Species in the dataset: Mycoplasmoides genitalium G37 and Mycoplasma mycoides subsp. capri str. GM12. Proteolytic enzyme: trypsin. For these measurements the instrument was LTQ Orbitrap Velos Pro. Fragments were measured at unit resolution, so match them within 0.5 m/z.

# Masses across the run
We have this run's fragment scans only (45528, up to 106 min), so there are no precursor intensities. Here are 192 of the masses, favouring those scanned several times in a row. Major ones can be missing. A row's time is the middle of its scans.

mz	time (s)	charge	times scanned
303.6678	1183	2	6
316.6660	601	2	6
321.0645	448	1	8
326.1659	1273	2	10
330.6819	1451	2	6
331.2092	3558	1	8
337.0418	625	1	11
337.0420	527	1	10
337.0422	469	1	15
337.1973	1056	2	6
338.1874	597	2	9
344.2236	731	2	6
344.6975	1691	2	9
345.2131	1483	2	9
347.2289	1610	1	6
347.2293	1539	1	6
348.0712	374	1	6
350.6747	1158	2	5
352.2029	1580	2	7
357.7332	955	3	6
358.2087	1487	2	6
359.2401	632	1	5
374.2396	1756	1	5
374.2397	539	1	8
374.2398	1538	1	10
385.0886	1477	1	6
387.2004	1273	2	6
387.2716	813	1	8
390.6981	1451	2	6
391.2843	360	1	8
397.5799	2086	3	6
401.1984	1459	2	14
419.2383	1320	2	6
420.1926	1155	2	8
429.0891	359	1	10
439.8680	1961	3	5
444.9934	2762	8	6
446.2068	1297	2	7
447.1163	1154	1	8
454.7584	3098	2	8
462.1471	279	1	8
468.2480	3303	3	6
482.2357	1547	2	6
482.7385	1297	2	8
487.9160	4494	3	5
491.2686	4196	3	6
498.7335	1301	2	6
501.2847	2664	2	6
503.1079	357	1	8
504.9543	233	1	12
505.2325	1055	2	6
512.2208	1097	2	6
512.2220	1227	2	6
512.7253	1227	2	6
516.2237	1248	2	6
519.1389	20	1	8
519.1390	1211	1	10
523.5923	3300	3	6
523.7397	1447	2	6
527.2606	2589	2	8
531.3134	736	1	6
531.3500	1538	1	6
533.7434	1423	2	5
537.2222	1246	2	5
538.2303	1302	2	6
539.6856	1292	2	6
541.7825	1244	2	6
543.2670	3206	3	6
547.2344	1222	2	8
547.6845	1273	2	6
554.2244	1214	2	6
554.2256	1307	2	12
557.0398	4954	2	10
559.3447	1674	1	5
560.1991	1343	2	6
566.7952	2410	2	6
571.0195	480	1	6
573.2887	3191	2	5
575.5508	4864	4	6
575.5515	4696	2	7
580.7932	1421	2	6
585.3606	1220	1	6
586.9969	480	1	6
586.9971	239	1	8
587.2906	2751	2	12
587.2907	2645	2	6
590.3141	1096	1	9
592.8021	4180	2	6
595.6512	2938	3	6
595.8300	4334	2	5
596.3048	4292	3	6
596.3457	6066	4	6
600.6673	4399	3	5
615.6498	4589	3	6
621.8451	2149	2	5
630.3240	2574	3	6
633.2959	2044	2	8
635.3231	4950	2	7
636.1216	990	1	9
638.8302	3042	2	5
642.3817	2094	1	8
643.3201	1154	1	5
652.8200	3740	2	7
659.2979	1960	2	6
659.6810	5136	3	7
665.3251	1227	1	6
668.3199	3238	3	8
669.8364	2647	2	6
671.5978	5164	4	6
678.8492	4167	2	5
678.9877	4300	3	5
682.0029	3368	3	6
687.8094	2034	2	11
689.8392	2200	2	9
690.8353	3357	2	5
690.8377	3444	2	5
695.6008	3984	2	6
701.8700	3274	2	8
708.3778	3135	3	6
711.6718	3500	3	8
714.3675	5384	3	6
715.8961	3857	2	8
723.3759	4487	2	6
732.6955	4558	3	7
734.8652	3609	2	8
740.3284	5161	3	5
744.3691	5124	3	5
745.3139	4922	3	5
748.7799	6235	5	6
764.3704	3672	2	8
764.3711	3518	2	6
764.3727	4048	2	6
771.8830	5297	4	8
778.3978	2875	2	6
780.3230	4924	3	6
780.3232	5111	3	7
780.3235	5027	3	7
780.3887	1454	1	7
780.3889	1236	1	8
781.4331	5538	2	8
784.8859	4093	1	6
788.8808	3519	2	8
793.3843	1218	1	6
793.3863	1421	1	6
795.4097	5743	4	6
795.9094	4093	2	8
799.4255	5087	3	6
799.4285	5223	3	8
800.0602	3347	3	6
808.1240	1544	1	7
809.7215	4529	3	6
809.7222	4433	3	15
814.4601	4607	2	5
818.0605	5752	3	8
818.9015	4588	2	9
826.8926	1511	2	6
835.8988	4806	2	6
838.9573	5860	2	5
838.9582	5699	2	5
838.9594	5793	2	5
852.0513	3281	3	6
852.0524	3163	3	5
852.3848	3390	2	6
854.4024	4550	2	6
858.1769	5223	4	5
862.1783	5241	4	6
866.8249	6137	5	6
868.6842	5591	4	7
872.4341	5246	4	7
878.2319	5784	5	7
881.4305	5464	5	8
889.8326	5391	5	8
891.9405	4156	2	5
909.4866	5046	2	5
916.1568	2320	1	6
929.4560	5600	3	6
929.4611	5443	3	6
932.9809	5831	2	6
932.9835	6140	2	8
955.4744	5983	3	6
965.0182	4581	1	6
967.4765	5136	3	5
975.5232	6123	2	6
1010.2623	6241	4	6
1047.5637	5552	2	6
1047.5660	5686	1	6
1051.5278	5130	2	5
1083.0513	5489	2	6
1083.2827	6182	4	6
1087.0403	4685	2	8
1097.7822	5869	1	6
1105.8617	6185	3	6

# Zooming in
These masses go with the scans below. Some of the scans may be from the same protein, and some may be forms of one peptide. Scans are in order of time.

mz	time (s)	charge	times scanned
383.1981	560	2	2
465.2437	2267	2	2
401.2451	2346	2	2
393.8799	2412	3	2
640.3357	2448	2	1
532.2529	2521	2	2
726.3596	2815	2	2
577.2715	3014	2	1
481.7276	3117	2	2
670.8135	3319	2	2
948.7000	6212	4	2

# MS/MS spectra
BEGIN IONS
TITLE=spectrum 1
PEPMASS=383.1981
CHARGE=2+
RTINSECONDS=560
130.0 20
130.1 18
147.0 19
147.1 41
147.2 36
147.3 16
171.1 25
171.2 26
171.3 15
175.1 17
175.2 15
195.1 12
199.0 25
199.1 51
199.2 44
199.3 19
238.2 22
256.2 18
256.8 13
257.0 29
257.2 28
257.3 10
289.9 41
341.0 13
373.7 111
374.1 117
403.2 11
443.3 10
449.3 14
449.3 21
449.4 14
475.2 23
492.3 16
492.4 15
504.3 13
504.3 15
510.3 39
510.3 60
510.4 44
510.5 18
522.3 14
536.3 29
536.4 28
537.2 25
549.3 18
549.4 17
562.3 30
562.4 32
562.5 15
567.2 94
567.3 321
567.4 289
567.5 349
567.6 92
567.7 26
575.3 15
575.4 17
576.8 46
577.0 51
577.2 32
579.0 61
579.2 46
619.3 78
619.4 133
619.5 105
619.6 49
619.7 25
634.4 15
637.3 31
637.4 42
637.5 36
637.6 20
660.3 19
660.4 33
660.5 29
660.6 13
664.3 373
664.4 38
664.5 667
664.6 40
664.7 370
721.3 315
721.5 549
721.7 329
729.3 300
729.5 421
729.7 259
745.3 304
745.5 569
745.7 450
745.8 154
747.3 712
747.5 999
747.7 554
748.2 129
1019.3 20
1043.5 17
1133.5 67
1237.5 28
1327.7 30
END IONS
Best match: TPGHPEK
Est. probability: 90%
Source protein: Transketolase (tkt, A0AAE2EHI4, Mycoplasma mycoides)
Marked peaks: 147.1 y1, 171.2 a2, 199.1 b2, 238.2 b3-H2O, 374.1 prec-H2O++, 510.3 y4, 567.5 y5, 619.4 b6, 664.5 y6

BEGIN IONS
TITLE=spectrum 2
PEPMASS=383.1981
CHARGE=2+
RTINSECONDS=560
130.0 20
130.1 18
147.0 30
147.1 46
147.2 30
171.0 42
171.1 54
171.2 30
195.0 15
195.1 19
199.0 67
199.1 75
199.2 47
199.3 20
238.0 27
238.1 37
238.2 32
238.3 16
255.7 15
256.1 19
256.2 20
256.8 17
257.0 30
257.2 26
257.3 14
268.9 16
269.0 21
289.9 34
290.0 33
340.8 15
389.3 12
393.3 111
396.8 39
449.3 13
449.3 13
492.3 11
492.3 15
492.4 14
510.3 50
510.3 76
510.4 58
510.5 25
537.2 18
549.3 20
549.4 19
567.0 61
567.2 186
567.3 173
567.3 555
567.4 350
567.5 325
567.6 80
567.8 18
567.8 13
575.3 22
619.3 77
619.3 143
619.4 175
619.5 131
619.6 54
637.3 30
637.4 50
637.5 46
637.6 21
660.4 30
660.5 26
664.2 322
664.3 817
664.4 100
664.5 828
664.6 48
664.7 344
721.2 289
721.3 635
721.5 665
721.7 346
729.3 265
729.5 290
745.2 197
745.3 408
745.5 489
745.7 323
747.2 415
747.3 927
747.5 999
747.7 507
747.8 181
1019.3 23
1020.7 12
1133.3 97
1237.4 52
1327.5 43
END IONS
The same precursor as scan 1 and at about the same time. Shared peaks include that scan's b2, b6, y1, y4, y5 and y6.
Best match: TPGHPEK
Est. probability: 90%
Source protein: Transketolase (tkt, A0AAE2EHI4, Mycoplasma mycoides)
Marked peaks: 147.1 y1, 171.1 a2, 199.1 b2, 238.1 b3-H2O, 393.3 b4, 510.3 y4, 567.3 y5, 619.4 b6, 664.5 y6

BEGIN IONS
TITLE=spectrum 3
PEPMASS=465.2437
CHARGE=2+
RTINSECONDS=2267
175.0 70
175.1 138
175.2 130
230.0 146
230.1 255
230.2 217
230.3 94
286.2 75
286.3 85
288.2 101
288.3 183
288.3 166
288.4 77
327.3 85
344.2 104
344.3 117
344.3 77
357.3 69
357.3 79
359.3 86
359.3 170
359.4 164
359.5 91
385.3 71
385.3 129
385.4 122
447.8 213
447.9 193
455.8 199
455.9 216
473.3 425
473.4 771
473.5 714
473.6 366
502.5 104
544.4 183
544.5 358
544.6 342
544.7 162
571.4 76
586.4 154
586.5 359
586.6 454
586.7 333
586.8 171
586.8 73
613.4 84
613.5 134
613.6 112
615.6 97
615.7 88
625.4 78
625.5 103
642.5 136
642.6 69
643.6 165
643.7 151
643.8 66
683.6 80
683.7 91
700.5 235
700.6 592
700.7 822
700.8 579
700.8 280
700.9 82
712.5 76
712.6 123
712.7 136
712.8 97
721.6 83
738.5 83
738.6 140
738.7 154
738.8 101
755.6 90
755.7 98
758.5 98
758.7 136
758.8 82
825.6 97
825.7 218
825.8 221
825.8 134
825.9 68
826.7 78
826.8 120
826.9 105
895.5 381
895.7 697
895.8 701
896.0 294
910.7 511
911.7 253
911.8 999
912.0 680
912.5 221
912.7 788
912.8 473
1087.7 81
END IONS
Best match: NDNLNALR
Est. probability: 90%
Source protein: Transketolase (tkt, A0AAE2EHI4, Mycoplasma mycoides)
Marked peaks: 175.2 y1, 230.2 b2, 288.3 y2, 327.3 b3-NH3, 344.3 b3, 359.3 y3, 473.4 y4, 571.4 b5, 586.6 y5, 625.5 b6-NH3, 642.5 b6, 683.6 y6-NH3, 700.7 y6, 738.6 b7-NH3, 755.7 b7

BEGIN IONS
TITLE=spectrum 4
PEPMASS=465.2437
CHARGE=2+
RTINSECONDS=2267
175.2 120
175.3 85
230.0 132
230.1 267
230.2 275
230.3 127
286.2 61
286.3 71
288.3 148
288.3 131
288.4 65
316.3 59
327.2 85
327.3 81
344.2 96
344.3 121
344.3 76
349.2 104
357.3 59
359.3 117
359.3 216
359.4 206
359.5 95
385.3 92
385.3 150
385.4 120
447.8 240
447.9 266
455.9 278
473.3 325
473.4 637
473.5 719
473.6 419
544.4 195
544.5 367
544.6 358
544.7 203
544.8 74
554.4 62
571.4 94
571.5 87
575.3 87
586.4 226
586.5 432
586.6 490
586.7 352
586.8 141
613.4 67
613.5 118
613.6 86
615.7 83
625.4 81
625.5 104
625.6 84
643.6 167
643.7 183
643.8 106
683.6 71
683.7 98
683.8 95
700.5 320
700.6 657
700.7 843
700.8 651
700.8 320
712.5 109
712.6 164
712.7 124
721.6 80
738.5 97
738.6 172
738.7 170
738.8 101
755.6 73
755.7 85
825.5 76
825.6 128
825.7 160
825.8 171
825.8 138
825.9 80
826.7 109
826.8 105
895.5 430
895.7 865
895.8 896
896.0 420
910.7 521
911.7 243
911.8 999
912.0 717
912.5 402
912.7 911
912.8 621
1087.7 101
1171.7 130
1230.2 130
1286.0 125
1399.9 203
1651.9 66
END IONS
The same precursor as scan 3 and at about the same time. Shared peaks include that scan's b5, b7, y1, y2, y3, y4, y5 and y6.
Best match: NDNLNALR
Est. probability: 90%
Source protein: Transketolase (tkt, A0AAE2EHI4, Mycoplasma mycoides)
Marked peaks: 175.2 y1, 230.2 b2, 288.3 y2, 316.3 a3, 327.2 b3-NH3, 344.3 b3, 359.3 y3, 473.5 y4, 554.4 b5-NH3, 571.4 b5, 586.6 y5, 625.5 b6-NH3, 683.7 y6-NH3, 700.7 y6, 738.6 b7-NH3, 755.7 b7

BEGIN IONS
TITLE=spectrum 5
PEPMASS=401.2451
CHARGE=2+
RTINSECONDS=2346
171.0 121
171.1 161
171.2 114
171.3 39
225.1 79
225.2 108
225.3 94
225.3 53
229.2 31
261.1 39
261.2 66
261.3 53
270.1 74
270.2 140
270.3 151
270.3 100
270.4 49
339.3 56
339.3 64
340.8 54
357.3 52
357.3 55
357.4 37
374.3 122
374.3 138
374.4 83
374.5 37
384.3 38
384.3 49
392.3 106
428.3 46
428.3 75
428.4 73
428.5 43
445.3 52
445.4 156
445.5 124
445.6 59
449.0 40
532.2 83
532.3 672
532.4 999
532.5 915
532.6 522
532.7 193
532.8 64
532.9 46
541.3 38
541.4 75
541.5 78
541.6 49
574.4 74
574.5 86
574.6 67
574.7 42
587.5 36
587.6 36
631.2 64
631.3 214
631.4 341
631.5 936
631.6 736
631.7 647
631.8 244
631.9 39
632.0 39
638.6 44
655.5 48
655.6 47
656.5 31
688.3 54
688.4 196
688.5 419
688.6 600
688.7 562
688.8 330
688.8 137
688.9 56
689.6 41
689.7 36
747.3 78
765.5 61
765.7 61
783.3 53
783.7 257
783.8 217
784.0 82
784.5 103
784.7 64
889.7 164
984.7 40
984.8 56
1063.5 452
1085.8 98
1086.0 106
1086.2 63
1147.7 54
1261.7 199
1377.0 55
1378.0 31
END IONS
Best match: LGVSAINK
Est. probability: 90%
Source protein: Transketolase (tkt, A0AAE2EHI4, Mycoplasma mycoides)
Marked peaks: 171.1 b2, 261.2 y2, 270.3 b3, 339.3 b4-H2O, 374.3 y3, 392.3 prec-H2O++, 445.4 y4, 532.4 y5, 541.5 b6, 631.5 y6, 638.6 b7-NH3, 655.5 b7, 688.6 y7

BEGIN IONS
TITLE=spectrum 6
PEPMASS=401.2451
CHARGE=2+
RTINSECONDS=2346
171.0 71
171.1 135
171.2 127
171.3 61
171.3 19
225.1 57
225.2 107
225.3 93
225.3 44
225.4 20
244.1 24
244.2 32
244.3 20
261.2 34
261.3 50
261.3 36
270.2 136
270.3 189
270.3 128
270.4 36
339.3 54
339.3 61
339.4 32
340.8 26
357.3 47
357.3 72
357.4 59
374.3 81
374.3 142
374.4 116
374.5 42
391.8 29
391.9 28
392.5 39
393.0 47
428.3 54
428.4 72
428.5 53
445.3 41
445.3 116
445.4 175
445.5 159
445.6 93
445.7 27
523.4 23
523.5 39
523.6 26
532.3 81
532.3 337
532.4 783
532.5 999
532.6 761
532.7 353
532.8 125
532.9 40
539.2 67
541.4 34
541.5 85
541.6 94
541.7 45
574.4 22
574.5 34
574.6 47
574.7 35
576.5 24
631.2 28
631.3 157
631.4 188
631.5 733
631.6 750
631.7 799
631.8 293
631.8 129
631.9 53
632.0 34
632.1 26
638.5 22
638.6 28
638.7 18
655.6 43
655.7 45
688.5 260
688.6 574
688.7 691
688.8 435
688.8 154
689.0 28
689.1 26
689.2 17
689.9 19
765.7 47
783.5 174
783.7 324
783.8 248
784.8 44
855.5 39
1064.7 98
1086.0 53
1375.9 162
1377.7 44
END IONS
Same precursor as scan 5 and at about the same time. Recurring here: that scan's b6, b7, y2, y3, y4, y5, y6 and y7.
Best match: LGVSAINK
Est. probability: 90%
Source protein: Transketolase (tkt, A0AAE2EHI4, Mycoplasma mycoides)
Marked peaks: 171.1 b2, 244.3 y2-NH3, 261.3 y2, 270.3 b3, 339.3 b4-H2O, 374.3 y3, 392.5 prec-H2O++, 445.4 y4, 523.5 b6-H2O, 532.5 y5, 541.6 b6, 631.7 y6, 638.6 b7-NH3, 655.7 b7, 688.7 y7

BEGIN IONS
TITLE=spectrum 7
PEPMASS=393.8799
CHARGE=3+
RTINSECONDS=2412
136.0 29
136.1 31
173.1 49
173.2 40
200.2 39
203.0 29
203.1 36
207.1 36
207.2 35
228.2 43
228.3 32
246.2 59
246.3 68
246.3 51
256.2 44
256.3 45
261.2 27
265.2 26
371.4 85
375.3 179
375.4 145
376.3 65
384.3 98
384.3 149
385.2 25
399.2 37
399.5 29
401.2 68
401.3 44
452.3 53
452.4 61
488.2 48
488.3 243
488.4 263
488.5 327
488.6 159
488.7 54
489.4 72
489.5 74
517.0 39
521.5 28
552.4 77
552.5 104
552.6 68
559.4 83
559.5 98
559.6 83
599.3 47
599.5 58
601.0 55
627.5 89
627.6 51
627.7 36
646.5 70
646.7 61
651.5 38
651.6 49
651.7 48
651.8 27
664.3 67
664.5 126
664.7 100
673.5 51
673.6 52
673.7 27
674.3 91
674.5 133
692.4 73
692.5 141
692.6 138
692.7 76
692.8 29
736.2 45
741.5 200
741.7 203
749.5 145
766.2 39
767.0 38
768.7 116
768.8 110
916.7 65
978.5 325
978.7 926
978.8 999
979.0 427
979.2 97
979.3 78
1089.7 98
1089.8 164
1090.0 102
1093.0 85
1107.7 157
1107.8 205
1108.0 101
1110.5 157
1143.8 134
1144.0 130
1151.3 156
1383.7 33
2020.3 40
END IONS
Best match: SDKPTYIEVK
Est. probability: 90%
Source protein: Transketolase (tkt, A0AAE2EHI4, Mycoplasma mycoides)
Marked peaks: 136.1 imm(Y), 203.1 b2, 228.3 y2-H2O, 246.3 y2, 256.3 b5-H2O++, 375.3 y3, 488.5 y4, 651.6 y5, 674.5 b6-H2O, 692.5 b6, 916.7 b8-H2O, 1093.0 y9

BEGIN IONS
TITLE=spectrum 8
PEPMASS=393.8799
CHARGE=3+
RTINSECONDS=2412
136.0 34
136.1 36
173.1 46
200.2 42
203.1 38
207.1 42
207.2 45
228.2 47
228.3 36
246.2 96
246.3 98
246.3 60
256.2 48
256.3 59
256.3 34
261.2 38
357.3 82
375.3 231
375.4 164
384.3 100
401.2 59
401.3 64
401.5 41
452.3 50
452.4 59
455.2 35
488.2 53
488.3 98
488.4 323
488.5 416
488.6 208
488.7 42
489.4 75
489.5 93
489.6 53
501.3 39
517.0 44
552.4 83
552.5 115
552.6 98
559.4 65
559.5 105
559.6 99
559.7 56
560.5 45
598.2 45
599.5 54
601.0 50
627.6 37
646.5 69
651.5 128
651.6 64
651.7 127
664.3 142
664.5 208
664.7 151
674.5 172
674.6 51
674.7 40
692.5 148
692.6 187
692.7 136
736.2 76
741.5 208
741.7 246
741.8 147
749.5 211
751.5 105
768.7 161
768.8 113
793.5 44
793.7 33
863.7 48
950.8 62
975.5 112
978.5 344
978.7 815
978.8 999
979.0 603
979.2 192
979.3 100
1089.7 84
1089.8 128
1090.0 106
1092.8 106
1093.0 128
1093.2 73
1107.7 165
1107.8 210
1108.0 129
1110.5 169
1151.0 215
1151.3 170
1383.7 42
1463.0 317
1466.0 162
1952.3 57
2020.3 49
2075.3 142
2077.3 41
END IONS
Same precursor as scan 7 and at about the same time. Shared peaks include scan 7's b2, b6, y2, y3, y4, y5 and y9.
Best match: SDKPTYIEVK
Est. probability: 90%
Source protein: Transketolase (tkt, A0AAE2EHI4, Mycoplasma mycoides)
Marked peaks: 136.1 imm(Y), 203.1 b2, 228.3 y2-H2O, 246.3 y2, 256.3 b5-H2O++, 357.3 y3-H2O, 375.3 y3, 488.5 y4, 651.5 y5, 674.5 b6-H2O, 692.6 b6, 1093.0 y9

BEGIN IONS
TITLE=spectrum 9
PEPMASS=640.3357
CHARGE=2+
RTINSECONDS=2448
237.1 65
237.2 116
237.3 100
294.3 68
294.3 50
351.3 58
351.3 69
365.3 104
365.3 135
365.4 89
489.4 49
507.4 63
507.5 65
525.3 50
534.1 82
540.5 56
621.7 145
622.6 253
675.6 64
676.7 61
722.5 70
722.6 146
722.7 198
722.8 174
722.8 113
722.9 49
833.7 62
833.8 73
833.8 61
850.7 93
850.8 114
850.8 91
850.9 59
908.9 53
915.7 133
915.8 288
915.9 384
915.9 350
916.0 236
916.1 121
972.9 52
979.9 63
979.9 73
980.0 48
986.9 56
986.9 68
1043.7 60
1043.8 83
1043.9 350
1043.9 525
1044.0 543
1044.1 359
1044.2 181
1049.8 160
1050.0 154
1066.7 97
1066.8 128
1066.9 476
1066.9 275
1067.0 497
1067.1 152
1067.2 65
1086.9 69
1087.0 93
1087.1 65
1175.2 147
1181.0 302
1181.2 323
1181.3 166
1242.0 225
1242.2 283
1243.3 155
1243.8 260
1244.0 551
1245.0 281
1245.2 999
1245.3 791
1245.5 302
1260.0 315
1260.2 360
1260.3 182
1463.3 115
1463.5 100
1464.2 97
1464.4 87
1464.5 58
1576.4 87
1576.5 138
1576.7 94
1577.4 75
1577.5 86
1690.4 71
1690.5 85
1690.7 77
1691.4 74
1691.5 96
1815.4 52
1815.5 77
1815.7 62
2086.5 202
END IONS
Best match: no confident match

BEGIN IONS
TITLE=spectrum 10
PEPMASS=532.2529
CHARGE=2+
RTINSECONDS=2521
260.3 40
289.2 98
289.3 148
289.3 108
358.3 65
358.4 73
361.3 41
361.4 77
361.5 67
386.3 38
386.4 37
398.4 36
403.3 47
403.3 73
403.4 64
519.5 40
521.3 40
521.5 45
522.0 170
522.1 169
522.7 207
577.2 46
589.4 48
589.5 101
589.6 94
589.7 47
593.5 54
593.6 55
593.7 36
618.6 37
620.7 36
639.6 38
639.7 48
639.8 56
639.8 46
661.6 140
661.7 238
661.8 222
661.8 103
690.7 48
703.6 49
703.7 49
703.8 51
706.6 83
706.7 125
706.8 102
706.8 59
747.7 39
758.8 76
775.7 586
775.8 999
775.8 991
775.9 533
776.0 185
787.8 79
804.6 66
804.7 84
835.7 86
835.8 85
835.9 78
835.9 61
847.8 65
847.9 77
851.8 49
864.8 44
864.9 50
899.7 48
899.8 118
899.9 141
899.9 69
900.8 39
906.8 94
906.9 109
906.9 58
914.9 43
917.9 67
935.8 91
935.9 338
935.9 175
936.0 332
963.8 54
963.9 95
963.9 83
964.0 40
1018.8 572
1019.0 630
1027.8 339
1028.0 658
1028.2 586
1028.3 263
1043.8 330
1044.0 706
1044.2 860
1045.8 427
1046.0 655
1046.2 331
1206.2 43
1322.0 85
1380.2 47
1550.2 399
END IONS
Best match: (+57.02)-AC(+57.02)NWNTIK
Est. probability: 40%
Source protein: Transketolase (tkt, A0AAE2EHI4, Mycoplasma mycoides), if the peptide is right
Marked peaks: 289.3 b2, 361.4 y3, 386.3 b3-NH3, 403.3 b3, 589.5 b4, 661.7 y5, 703.6 b5, 758.8 y6-NH3, 775.8 y6, 787.8 b6-NH3, 804.7 b6, 899.9 b7-H2O, 935.9 y7

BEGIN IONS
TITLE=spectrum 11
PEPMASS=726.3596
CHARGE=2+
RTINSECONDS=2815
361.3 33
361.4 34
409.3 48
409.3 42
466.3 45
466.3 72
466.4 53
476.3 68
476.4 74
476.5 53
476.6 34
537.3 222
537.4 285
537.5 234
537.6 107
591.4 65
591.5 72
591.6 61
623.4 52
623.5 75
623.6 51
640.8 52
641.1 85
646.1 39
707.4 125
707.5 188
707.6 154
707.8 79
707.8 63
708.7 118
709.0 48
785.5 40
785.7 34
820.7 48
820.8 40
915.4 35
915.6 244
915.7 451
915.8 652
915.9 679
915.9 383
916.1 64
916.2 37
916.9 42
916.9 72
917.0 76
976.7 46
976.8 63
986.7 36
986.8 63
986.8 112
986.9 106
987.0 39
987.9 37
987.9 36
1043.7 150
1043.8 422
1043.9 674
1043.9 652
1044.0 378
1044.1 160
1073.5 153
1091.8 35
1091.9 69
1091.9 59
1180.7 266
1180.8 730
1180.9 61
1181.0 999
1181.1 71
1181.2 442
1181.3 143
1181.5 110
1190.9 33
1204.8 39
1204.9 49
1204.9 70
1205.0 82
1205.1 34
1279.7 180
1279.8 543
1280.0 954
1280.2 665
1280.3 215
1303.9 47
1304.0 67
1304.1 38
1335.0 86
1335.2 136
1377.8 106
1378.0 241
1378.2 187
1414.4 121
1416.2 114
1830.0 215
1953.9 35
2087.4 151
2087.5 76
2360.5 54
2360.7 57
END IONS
Best match: (+57.02)-DVHGAPLNDDITK
Est. probability: 25%
Also possible: D(+57.02)VHGAPLNDDITK (15%)
The peaks do not settle the modification site.
Source protein: Transketolase (tkt, A0AAE2EHI4, Mycoplasma mycoides), if the peptide is right
Marked peaks, taking the likeliest candidate: 361.4 y3, 409.3 b3, 466.3 b4, 476.4 y4, 537.4 b5, 591.5 y5, 640.8 y12++, 915.9 y8, 976.8 b9, 986.8 y9, 1043.9 y10, 1091.9 b10, 1181.0 y11, 1205.0 b11, 1280.0 y12

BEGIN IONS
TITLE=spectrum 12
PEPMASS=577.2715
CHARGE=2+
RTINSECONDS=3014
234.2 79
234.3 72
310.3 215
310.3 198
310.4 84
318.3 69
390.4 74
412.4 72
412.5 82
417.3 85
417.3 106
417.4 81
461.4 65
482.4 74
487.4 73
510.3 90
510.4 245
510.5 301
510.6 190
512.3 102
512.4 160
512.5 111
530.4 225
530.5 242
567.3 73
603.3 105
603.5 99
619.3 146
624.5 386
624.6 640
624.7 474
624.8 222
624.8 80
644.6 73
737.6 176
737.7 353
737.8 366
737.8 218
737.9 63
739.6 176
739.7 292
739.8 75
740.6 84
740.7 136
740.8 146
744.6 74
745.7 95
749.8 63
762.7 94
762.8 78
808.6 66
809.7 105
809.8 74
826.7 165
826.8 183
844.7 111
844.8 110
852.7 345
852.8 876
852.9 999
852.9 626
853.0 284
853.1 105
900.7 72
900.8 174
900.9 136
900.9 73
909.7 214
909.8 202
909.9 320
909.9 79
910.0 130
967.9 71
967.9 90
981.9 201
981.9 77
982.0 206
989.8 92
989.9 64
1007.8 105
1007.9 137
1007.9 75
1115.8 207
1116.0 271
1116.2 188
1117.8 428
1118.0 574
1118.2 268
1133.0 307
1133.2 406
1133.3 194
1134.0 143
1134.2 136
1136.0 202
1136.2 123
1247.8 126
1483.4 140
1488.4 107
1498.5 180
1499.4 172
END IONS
Best match: DGEDLNSIYK
Est. probability: 80%
Source protein: Transketolase (tkt, A0AAE2EHI4, Mycoplasma mycoides), if the peptide is right
Marked peaks: 310.3 y2, 417.3 b4, 510.5 y4, 512.4 b5-H2O, 530.5 b5, 624.6 y5, 644.6 b6, 737.8 y6, 826.8 b8-H2O, 844.7 b8, 852.9 y7, 981.9 y8, 989.8 b9-H2O, 1007.9 b9

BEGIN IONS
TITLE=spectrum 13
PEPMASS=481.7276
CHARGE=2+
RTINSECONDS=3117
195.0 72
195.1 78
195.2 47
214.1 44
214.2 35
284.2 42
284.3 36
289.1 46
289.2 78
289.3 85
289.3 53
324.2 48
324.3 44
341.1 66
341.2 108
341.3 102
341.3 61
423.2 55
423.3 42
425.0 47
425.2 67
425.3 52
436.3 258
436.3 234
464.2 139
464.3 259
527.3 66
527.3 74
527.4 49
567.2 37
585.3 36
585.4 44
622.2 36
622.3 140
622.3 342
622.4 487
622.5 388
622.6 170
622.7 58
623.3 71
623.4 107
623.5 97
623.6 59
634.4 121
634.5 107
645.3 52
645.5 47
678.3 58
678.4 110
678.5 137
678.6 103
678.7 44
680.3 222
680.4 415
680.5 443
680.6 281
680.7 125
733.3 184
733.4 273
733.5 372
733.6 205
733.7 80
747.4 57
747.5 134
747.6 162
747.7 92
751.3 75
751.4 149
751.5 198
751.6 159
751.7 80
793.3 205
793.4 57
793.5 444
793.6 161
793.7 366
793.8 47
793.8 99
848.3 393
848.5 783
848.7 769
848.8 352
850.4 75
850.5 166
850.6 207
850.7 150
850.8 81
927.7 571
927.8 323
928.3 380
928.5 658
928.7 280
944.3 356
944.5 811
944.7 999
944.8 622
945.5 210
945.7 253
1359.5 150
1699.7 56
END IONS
Best match: NPEWFNR
Est. probability: 90%
Source protein: Transketolase (tkt, A0AAE2EHI4, Mycoplasma mycoides)
Marked peaks: 195.1 b2-NH3, 289.3 y2, 324.2 b3-NH3, 341.2 b3, 425.0 y6++, 436.3 y3, 527.3 b4, 622.4 y4, 733.4 y5-H2O, 751.5 y5, 848.5 y6

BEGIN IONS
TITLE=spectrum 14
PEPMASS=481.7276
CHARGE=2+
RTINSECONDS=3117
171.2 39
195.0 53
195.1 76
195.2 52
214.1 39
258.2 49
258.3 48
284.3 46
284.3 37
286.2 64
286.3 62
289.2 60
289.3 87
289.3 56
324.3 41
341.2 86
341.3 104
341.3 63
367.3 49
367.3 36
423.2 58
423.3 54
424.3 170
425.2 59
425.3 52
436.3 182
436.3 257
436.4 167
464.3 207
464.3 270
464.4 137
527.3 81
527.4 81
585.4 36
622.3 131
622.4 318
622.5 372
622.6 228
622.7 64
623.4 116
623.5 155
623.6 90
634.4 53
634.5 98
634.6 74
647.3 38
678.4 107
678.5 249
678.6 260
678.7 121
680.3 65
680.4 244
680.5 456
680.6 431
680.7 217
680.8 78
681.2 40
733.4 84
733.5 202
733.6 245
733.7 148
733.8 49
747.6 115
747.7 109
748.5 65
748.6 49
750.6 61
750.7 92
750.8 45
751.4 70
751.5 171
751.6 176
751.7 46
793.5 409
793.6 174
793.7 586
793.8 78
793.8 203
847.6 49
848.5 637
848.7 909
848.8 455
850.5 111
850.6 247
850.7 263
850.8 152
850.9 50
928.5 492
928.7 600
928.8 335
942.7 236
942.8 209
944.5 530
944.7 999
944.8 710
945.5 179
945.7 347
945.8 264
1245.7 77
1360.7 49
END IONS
The same precursor as scan 13 and at about the same time. Shared peaks include scan 13's b3, b4, y2, y3, y4, y5 and y6.
Best match: NPEWFNR
Est. probability: 90%
Source protein: Transketolase (tkt, A0AAE2EHI4, Mycoplasma mycoides)
Marked peaks: 195.1 b2-NH3, 289.3 y2, 324.3 b3-NH3, 341.3 b3, 436.3 y3, 527.4 b4, 622.5 y4, 733.5 y5-H2O, 751.6 y5, 848.7 y6

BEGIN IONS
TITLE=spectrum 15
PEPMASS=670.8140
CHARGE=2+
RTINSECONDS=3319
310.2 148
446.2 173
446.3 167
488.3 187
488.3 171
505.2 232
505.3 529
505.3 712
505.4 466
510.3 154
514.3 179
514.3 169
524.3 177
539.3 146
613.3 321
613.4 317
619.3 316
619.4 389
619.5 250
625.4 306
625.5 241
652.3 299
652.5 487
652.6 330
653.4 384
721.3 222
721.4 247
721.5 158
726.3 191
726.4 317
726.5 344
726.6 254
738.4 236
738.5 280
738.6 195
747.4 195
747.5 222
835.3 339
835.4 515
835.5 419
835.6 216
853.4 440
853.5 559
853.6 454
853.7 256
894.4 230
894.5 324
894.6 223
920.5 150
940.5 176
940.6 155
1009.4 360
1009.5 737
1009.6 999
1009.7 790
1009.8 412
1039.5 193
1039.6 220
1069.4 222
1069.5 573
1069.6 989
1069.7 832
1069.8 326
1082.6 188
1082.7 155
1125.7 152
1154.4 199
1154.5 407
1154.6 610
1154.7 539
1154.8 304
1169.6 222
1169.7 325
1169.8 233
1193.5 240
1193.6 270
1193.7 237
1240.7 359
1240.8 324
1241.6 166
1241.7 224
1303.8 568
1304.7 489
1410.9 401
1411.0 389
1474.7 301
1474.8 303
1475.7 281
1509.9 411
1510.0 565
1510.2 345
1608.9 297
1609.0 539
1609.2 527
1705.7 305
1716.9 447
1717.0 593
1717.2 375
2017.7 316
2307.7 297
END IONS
Best match: VSDGEDLN(+0.98)SIYK
Est. probability: 90%
Source protein: Transketolase (tkt, A0AAE2EHI4, Mycoplasma mycoides)
Marked peaks: 310.2 y2, 488.3 b5, 510.3 y4, 625.4 y5, 721.4 y6-NH3, 738.5 y6, 835.6 y7-H2O, 853.5 y7, 1039.6 y9, 1154.6 y10

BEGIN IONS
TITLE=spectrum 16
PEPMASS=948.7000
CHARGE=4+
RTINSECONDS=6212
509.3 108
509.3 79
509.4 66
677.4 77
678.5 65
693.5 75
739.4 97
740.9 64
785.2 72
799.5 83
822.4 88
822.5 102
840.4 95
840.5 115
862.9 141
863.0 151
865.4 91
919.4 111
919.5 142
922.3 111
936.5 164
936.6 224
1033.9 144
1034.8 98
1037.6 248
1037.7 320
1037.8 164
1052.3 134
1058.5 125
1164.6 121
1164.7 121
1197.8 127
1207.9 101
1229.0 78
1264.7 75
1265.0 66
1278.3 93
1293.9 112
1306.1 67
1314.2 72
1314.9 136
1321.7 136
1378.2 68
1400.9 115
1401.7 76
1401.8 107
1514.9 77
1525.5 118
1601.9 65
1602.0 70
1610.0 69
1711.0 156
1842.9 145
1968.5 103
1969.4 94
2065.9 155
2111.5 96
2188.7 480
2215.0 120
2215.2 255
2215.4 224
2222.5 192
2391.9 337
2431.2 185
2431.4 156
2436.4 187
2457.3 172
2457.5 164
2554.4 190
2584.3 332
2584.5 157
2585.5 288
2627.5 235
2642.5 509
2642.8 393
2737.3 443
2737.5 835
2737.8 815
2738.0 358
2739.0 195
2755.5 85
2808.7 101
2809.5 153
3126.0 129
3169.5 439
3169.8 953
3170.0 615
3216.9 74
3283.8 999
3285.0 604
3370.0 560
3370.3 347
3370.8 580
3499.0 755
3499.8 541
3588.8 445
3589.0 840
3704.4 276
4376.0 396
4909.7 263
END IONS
Best match: (+57.02)-HDFNLIHHYTYVLC(+57.02)GDGDLQEGISQEAISFAGK
Est. probability: 15%
Also possible: HDFNLIHH(+57.02)YTYVLC(+57.02)GDGDLQEGISQEAISFAGK (5%); HDFNLIH(+57.02)HYTYVLC(+57.02)GDGDLQEGISQEAISFAGK (5%); H(+57.02)DFNLIHHYTYVLC(+57.02)GDGDLQEGISQEAISFAGK (5%)
The peaks do not settle the modification site.
Source protein: Transketolase (tkt, A0AAE2EHI4, Mycoplasma mycoides), if the peptide is right
Marked peaks, taking the likeliest candidate: 509.3 y5, 693.5 y7, 739.4 b18+++, 799.5 b12++, 822.5 y8, 919.5 b23+++, 1037.7 y10, 1164.6 b19++, 1207.9 y12, 1229.0 b20++, 1321.7 b22++, 1378.2 b23++, 1711.0 b13, 2215.2 b18, 2457.3 y23, 2585.5 b21, 2642.5 b22, 2737.5 b23-H2O, 2755.5 b23, 3283.8 b28, 3589.0 b31

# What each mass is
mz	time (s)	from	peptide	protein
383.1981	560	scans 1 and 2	TPGHPEK	tkt
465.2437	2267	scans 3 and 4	NDNLNALR	tkt
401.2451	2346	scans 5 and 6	LGVSAINK	tkt
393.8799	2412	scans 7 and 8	SDKPTYIEVK	tkt
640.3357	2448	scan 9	unlabelled	-
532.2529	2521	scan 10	(+57.02)-AC(+57.02)NWNTIK (only a guess)	tkt, if the peptide is right
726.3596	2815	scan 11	(+57.02)-DVHGAPLNDDITK (only a guess)	tkt, if the peptide is right
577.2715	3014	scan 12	DGEDLNSIYK (uncertain)	tkt, if the peptide is right
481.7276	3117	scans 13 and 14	NPEWFNR	tkt
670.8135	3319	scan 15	VSDGEDLN(+0.98)SIYK	tkt
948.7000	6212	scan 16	(+57.02)-HDFNLIHHYTYVLC(+57.02)GDGDLQEGISQEAISFAGK (only a guess)	tkt, if the peptide is right

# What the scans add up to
- Scans 1, 2, 3, 4, 5, 6, 7, 8, 13, 14 and 15: 6 peptides of Transketolase (tkt, A0AAE2EHI4, Mycoplasma mycoides). These scans cover residues 6-13, 15-22, 52-58, 98-104, 216-227 and 235-244 of its 656 residues. Scans 10, 11, 12 and 16 may belong here too.